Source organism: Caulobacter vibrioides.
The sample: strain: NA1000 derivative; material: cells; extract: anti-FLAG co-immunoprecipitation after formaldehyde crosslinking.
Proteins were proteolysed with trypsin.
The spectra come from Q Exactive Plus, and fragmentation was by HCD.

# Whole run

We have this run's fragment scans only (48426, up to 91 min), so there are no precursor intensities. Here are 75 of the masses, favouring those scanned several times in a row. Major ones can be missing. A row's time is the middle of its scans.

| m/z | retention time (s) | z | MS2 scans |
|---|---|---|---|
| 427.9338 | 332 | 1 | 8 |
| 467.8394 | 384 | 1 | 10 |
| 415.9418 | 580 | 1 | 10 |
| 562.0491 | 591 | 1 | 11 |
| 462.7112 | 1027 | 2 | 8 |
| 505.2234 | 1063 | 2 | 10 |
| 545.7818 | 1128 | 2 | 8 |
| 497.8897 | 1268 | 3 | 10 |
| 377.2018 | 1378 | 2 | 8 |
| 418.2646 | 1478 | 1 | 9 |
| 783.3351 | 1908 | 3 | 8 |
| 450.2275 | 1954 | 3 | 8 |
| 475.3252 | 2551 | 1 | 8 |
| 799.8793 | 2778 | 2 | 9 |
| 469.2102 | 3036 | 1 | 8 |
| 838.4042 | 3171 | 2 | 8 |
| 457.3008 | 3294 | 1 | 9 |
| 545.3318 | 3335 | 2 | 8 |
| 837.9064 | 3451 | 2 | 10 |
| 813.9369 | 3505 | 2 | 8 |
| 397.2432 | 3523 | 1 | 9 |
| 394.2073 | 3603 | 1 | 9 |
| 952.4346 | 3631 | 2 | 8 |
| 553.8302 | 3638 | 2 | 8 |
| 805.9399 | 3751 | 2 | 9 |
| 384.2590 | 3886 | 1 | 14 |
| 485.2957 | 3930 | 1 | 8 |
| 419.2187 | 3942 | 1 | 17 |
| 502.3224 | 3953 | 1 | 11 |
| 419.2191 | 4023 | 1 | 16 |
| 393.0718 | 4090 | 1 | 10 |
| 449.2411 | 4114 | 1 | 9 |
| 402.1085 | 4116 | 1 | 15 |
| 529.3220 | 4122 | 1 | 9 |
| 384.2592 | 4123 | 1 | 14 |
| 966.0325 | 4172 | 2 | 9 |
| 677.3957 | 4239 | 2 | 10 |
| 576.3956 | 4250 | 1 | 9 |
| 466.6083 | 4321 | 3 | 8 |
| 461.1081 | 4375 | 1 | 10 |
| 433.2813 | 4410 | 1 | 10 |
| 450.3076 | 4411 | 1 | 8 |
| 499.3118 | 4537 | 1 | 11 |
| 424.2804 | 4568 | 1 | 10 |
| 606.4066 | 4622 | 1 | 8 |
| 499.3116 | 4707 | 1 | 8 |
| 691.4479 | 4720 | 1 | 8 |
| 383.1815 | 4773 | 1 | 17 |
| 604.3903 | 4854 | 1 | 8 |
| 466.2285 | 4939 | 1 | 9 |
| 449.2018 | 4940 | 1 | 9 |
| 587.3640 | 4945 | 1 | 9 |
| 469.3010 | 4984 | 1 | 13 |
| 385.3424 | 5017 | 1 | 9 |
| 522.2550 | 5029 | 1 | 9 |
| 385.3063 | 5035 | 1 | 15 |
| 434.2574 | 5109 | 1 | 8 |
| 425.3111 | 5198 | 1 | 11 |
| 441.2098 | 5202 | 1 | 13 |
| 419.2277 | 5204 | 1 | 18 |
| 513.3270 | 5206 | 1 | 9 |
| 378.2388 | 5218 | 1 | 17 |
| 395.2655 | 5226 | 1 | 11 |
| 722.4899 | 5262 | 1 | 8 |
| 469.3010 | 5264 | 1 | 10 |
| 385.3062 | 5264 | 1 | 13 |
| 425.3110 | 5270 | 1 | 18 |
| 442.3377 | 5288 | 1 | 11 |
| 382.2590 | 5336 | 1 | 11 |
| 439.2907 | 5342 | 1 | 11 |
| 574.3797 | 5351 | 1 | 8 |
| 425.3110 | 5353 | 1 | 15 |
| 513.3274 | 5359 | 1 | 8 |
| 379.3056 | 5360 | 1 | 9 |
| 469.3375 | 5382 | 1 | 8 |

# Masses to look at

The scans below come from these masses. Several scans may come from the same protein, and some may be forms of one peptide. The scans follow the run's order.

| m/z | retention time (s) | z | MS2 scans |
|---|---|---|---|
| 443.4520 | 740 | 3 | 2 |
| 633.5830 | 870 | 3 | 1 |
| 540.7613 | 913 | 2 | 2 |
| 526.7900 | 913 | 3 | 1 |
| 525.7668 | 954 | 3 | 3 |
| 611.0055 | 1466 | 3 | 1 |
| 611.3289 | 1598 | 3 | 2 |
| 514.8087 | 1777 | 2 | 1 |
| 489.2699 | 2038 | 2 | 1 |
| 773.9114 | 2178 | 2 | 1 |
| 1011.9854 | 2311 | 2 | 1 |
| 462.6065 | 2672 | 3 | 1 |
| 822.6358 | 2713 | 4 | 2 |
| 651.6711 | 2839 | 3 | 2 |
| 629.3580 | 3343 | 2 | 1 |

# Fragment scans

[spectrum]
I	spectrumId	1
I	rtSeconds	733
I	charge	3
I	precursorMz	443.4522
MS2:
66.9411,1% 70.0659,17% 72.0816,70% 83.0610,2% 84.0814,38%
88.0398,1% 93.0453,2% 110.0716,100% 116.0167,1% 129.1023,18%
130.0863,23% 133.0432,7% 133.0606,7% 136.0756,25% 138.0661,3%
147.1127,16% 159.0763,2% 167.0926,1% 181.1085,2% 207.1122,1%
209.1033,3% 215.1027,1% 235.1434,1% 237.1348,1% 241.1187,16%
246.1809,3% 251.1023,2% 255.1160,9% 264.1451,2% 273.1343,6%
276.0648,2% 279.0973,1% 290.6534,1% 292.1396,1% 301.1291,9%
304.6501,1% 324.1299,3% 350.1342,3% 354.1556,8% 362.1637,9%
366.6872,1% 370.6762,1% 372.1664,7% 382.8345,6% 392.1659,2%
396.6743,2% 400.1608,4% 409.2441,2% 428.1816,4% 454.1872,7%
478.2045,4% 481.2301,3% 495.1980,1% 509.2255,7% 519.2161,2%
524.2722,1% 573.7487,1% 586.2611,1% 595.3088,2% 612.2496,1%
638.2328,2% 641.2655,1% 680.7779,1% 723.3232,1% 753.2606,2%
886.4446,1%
Peptide matches: no peptide assigned

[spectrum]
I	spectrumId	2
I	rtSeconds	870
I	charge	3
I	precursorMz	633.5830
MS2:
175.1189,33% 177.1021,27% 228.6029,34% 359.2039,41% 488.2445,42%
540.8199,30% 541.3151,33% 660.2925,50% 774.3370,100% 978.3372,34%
Peptide matches: {"DC[Carbamidomethyl]ERC[Carbamidomethyl]EAGFNGDESPR": 0.90}
Assigned peaks:
175.1189,y1
359.2039,y3
488.2445,y4
660.2925,y6
774.3370,y7
978.3372,b8

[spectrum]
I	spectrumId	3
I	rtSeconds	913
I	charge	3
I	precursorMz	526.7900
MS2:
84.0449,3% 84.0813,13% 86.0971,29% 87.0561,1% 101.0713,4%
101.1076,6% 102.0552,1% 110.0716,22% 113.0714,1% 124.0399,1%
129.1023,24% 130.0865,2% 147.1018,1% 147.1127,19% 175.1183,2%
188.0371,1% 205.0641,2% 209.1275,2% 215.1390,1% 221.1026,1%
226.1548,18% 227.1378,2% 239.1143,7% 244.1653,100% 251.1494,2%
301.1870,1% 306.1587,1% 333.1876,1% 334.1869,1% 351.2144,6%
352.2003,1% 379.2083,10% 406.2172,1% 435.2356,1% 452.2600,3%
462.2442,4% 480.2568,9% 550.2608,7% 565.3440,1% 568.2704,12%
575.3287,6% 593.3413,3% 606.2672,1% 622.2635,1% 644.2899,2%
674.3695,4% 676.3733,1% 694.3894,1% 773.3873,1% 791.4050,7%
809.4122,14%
Peptide matches: unknown
A peptide near this m/z would explain some peaks: GAIHTLTDPK (2+, m/z 526.79): y1 147.1127, y2 244.1653, b4 379.2083, b5 480.2568, b6 593.3413, y6 674.3695, b7 694.3894, b8 809.4122

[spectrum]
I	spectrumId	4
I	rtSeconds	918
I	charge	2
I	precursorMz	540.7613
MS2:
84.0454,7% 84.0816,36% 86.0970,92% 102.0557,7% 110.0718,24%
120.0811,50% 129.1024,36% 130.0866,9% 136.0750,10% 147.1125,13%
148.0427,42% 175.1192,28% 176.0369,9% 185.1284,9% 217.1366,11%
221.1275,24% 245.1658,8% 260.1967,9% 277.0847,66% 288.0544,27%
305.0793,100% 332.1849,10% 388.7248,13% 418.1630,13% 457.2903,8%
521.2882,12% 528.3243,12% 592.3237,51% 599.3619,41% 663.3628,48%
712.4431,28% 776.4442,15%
Peptide matches: not identified

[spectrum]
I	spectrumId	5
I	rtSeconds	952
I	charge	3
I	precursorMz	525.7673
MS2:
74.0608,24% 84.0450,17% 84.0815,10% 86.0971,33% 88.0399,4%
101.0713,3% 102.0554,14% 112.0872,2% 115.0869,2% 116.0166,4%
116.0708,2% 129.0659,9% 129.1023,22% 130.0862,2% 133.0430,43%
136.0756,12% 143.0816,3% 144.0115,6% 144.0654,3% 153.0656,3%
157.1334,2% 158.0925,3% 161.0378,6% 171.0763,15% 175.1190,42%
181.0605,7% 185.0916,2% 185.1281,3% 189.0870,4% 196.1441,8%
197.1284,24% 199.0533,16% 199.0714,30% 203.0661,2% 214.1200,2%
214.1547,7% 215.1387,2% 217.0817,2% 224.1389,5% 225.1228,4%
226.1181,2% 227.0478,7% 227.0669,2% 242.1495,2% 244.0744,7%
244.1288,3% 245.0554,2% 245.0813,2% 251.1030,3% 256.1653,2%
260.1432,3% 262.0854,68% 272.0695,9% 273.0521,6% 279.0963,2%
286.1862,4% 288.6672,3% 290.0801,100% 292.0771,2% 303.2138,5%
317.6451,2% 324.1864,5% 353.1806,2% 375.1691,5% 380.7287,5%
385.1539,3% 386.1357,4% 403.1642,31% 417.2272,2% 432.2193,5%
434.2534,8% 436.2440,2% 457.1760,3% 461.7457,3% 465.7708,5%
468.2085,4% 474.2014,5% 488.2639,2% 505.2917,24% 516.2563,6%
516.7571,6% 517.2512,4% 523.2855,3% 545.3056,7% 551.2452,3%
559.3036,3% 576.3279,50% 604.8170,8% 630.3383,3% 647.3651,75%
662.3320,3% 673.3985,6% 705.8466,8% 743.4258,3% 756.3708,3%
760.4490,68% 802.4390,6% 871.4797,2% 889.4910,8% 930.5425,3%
Peptide matches: unknown
A peptide near this m/z would explain some peaks: C[Carbamidomethyl]ELAAAMKR (2+, m/z 525.26): y1 175.1190, b2 290.0801, y2 303.2138, b3 403.1642, y3 434.2534, b4 474.2014, y4 505.2917, y5 576.3279, y6 647.3651, y7 760.4490, y8 889.4910

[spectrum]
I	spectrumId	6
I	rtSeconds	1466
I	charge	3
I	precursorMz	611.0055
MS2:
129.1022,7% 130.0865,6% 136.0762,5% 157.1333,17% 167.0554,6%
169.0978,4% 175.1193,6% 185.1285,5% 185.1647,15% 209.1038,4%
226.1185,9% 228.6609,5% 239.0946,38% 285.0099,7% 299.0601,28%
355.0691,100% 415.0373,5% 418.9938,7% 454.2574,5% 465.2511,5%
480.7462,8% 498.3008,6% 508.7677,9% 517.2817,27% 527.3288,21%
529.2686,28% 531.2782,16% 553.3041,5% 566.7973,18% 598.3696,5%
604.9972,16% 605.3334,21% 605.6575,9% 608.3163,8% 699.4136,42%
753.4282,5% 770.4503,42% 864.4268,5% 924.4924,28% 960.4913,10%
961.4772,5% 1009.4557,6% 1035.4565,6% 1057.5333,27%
Peptide matches: {"RVEIPSANGHATAPALAR": 0.90}
Assigned peaks:
175.1193,y1
454.2574,y9++
498.3008,b4
527.3288,y5
531.2782,b10++
566.7973,b11++
598.3696,y6
604.9972,precursor-H2O+++
605.3334,precursor-NH3+++
608.3163,b12-H2O++
699.4136,y7
753.4282,b7
770.4503,y8
924.4924,b9

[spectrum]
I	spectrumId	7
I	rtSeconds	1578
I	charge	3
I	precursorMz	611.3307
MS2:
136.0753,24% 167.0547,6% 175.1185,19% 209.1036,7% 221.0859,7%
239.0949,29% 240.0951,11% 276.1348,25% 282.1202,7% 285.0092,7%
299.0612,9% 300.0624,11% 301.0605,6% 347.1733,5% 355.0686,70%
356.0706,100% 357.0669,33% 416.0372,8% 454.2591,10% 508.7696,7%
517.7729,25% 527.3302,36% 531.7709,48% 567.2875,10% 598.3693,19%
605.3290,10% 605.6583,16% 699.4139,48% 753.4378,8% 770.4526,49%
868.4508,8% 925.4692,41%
Compared with scan 6, the neutral mass is about 0.98 Da heavier. Shared peaks include that scan's y1, y5, y6, y7, y8 and y9++. Moved by the same mass, divided by the ion's charge: that scan's b9 to 925.4692, b10++ to 531.7709, b11++ to 567.2875.
Peptide matches: {"RVEIPSAN[Deamidated]GHATAPALAR": 0.85}
Assigned peaks:
175.1185,y1
209.1036,HA internal
454.2591,y9++
527.3302,y5
531.7709,b10++
567.2875,b11++
598.3693,y6
605.3290,precursor-H2O+++
605.6583,precursor-NH3+++
699.4139,y7
770.4526,y8
868.4508,b8
925.4692,b9

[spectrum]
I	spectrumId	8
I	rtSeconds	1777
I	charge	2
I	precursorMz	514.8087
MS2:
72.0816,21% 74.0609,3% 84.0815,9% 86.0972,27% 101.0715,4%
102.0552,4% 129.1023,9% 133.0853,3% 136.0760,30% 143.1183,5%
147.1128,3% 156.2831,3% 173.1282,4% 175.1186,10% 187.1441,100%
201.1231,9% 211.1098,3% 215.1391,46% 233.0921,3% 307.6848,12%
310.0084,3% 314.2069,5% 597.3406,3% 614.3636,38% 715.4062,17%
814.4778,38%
Peptide matches: {"TIVTPGALTR": 0.90}
Assigned peaks:
72.0816,immonium V
74.0609,a1
86.0972,immonium L/I
173.1282,VT-CO internal
175.1186,y1
187.1441,a2
201.1231,VT internal
215.1391,b2
307.6848,y6++
314.2069,b3
597.3406,y6-NH3
614.3636,y6
715.4062,y7
814.4778,y8

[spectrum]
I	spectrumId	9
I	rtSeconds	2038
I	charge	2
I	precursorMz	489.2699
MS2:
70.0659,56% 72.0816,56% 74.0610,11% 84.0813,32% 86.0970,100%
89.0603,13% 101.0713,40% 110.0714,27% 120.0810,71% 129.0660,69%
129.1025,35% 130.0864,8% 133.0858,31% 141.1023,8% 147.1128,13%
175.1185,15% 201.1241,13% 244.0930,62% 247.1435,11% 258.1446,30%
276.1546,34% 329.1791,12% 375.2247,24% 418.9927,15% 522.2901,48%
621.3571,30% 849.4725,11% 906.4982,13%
Peptide matches: {"AGDLVFVEK": 0.99}
Assigned peaks:
72.0816,immonium V
84.0813,immonium K-NH3
86.0970,immonium L/I
101.0713,a2
120.0810,immonium F
129.0660,b2
129.1025,y1-H2O
130.0864,y1-NH3
147.1128,y1
244.0930,b3
247.1435,VF internal
258.1446,y2-H2O
276.1546,y2
375.2247,y3
522.2901,y4
621.3571,y5
849.4725,y7
906.4982,y8

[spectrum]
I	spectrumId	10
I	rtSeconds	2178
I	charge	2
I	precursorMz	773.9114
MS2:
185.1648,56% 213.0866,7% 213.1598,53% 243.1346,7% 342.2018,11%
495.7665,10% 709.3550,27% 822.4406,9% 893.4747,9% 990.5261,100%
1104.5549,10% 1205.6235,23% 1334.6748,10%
Peptide matches: {"VLETNPALTTMTGAK": 0.99}
Assigned peaks:
185.1648,a2
213.1598,b2
243.1346,LE internal
342.2018,b3
495.7665,y10++
709.3550,y7
822.4406,y8
893.4747,y9
990.5261,y10
1104.5549,y11
1205.6235,y12
1334.6748,y13

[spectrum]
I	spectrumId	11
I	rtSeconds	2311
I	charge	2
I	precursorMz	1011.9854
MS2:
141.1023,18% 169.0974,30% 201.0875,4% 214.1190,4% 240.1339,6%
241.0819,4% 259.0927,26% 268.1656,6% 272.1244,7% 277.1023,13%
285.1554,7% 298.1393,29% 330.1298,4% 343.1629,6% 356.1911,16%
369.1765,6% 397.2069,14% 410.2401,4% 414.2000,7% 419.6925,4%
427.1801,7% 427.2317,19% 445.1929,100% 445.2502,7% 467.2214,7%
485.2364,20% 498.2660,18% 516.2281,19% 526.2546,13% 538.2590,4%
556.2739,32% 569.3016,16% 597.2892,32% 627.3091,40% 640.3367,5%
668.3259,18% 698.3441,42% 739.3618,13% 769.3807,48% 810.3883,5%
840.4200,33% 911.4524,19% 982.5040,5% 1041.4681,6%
Peptide matches: {"AAAAEAAAAAAAAPAVEEAPAEE": 0.99}
Assigned peaks:
141.1023,AP-CO internal
169.0974,AP internal
201.0875,AE internal
214.1190,b3
240.1339,AAP internal
259.0927,y2-H2O
268.1656,PAV internal
272.1244,AAE internal
277.1023,y2
285.1554,b4
298.1393,EAP internal
330.1298,y3-H2O
343.1629,AAAE internal
369.1765,EAPA internal
397.2069,PAVE internal
414.2000,b5
427.1801,y4-H2O
445.1929,y4
467.2214,b6-H2O
485.2364,b6
516.2281,y5
538.2590,b7-H2O
556.2739,b7
597.2892,PAVEEA internal
627.3091,b8
698.3441,b9
769.3807,b10
840.4200,b11
911.4524,b12
982.5040,b13
1041.4681,y10

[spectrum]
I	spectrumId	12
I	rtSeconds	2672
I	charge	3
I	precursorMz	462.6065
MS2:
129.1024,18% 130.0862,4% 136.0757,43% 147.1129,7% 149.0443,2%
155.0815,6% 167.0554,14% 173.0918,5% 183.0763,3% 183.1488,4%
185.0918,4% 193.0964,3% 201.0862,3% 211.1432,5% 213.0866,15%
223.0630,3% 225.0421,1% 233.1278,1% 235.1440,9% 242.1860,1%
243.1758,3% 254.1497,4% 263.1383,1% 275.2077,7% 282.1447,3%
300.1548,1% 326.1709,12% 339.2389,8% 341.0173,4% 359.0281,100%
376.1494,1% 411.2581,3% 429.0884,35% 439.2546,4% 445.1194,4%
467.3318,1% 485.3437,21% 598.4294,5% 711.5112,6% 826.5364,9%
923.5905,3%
Peptide matches: {"EAVYPDLLPLKK": 0.99}
Assigned peaks:
129.1024,y1-H2O
130.0862,y1-NH3
136.0757,immonium Y
147.1129,y1
173.0918,a2
183.0763,b2-H2O
201.0862,b2
243.1758,y4++
275.2077,y2
282.1447,b3-H2O
300.1548,b3
326.1709,PDL internal
339.2389,PLK internal
376.1494,YPD internal
439.2546,PDLL internal
467.3318,y4-H2O
485.3437,y4
598.4294,y5
711.5112,y6
826.5364,y7
923.5905,y8

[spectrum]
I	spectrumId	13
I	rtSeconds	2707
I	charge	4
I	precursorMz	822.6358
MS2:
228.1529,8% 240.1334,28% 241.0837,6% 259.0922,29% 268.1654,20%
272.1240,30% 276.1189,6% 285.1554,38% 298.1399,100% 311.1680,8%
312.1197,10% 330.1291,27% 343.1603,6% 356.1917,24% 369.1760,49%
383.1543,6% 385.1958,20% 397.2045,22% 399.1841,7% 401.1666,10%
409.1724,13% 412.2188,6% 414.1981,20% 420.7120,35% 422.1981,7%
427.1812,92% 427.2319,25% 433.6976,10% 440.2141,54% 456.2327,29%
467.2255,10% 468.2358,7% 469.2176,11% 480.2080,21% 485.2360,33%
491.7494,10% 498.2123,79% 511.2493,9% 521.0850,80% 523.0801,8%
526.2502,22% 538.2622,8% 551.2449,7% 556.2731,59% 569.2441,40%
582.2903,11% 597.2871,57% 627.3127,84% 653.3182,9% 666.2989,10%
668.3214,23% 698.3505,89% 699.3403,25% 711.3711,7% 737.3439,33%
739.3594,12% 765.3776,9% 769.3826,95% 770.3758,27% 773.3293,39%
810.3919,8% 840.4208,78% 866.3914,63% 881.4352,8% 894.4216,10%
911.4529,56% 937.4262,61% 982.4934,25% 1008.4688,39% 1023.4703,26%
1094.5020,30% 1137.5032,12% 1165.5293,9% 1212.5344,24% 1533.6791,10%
Compared with scan 11, this peptide measures about 1264.56 Da heavier. Shared peaks include scan 11's b6, b7, b8, b9, b10, b11, b12 and b13.
Peptide matches: {"AAAAEAAAAAAAAPAVEEAPAEEAPAAEAPAEEAAEG": 0.90}
Assigned peaks:
240.1334,AAP internal
268.1654,PAV internal
272.1240,AAE internal
276.1189,y3
285.1554,b4
298.1399,EAP internal
312.1197,EEA-H2O internal
330.1291,EEA internal
343.1603,AAAE internal
369.1760,EAPA internal
401.1666,AEEA internal
414.1981,b5
427.1812,EEAP internal
440.2141,PAAEA internal
467.2255,b6-H2O
485.2360,b6
526.2502,PAVEE internal
538.2622,b7-H2O
556.2731,b7
597.2871,PAVEEA internal
627.3127,b8
698.3505,b9
769.3826,b10
773.3293,y8
840.4208,b11
911.4529,b12
982.4934,b13
1212.5344,y13

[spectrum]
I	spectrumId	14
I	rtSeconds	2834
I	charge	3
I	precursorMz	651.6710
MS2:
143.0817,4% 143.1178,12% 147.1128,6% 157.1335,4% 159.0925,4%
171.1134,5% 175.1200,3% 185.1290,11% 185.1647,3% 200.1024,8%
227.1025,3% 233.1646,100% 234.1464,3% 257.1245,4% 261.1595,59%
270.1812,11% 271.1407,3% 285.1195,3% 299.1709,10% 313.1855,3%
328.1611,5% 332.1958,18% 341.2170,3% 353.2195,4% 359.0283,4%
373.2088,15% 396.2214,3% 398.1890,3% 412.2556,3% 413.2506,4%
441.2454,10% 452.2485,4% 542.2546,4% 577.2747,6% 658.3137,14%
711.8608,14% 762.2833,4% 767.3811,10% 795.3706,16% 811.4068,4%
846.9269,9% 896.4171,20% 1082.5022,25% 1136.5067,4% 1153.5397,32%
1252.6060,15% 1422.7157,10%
Peptide matches: {"FLAAQGLVAWTHGNNPEK": 0.99}
Assigned peaks:
143.0817,AA internal
143.1178,GL-CO internal
147.1128,y1
157.1335,LA-CO internal
159.0925,immonium W
171.1134,GL internal
185.1290,LA internal
200.1024,AQ internal
227.1025,PE internal
233.1646,a2
257.1245,AQG internal
261.1595,b2
270.1812,GLV internal
271.1407,AAQ internal
299.1709,QGL internal
328.1611,AAQG internal
332.1958,b3
341.2170,GLVA internal
373.2088,y3
398.1890,y7++
577.2747,y10++
658.3137,y6
711.8608,y13++
767.3811,y14-NH3++
795.3706,y7
811.4068,y15++
846.9269,y16++
896.4171,y8
1082.5022,y9
1136.5067,y10-NH3
1153.5397,y10
1252.6060,y11
1422.7157,y13

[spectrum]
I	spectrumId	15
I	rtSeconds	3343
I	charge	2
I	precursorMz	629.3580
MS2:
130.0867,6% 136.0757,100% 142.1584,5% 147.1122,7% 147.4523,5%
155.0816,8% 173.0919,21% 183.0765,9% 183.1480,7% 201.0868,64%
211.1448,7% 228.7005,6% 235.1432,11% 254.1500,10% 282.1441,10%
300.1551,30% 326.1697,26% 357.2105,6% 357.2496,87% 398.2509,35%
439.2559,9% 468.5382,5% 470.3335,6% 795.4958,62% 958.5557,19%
Against scan 12, the neutral mass is about 128.10 Da lighter. The peaks in common include that scan's b2, b3 and y1. Shifted by that mass: that scan's y4 to 357.2496 (y3 here), y5 to 470.3335 (y4 here), y8 to 795.4958 (y7 here).
Peptide matches: {"EAVYPDLLPLK": 0.99}
Assigned peaks:
130.0867,y1-NH3
136.0757,immonium Y
147.1122,y1
173.0919,a2
183.0765,b2-H2O
183.1480,LP-CO internal
201.0868,b2
211.1448,LP internal
282.1441,b3-H2O
300.1551,b3
326.1697,PDL internal
357.2496,y3
398.2509,y7++
439.2559,PDLL internal
470.3335,y4
795.4958,y7
958.5557,y8

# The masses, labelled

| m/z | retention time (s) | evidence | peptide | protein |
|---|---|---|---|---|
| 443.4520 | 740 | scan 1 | not assigned | - |
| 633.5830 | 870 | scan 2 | DC[Carbamidomethyl]ERC[Carbamidomethyl]EAGFNGDESPR | pbpY |
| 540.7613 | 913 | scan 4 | not assigned | - |
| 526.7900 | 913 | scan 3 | not assigned | - |
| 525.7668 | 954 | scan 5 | not assigned | - |
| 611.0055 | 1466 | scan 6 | RVEIPSANGHATAPALAR | Beta-lactamase class C family protein (A0A0H3C4U3) |
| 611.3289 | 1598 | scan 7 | RVEIPSAN[Deamidated]GHATAPALAR | Beta-lactamase class C family protein (A0A0H3C4U3) |
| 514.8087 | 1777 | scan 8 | TIVTPGALTR | Circularly permuted ATP-grasp type 2 domain-containing protein (Q9A7W7) |
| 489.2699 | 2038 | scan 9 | AGDLVFVEK | pbpY |
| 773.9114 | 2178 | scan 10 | VLETNPALTTMTGAK | cckA |
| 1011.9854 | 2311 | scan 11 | AAAAEAAAAAAAAPAVEEAPAEE | rpsP |
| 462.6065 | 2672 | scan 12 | EAVYPDLLPLKK | Delta 3,5-delta2,4-dienoyl-CoA isomerase (A0A0H3C541) |
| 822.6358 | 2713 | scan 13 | AAAAEAAAAAAAAPAVEEAPAEEAPAAEAPAEEAAEG | rpsP |
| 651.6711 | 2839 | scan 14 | FLAAQGLVAWTHGNNPEK | rpsP |
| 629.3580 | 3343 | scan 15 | EAVYPDLLPLK | Delta 3,5-delta2,4-dienoyl-CoA isomerase (A0A0H3C541) |

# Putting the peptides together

- Scans 2 and 9: 2 peptides of Penicillin-binding protein 1A (pbpY, A0A0H3C958). These scans cover residues 395-403 and 600-615 of its 789 residues.
- Scans 11, 13 and 14: 3 peptides of Small ribosomal subunit protein bS16 (rpsP, B8GVS9). These scans cover residues 75-92 and 129-165 of its 165 residues.
- Scans 12 and 15: 2 peptides of Delta 3,5-delta2,4-dienoyl-CoA isomerase (CCNA_00358, A0A0H3C541). These scans cover residues 273-284 of its 286 residues.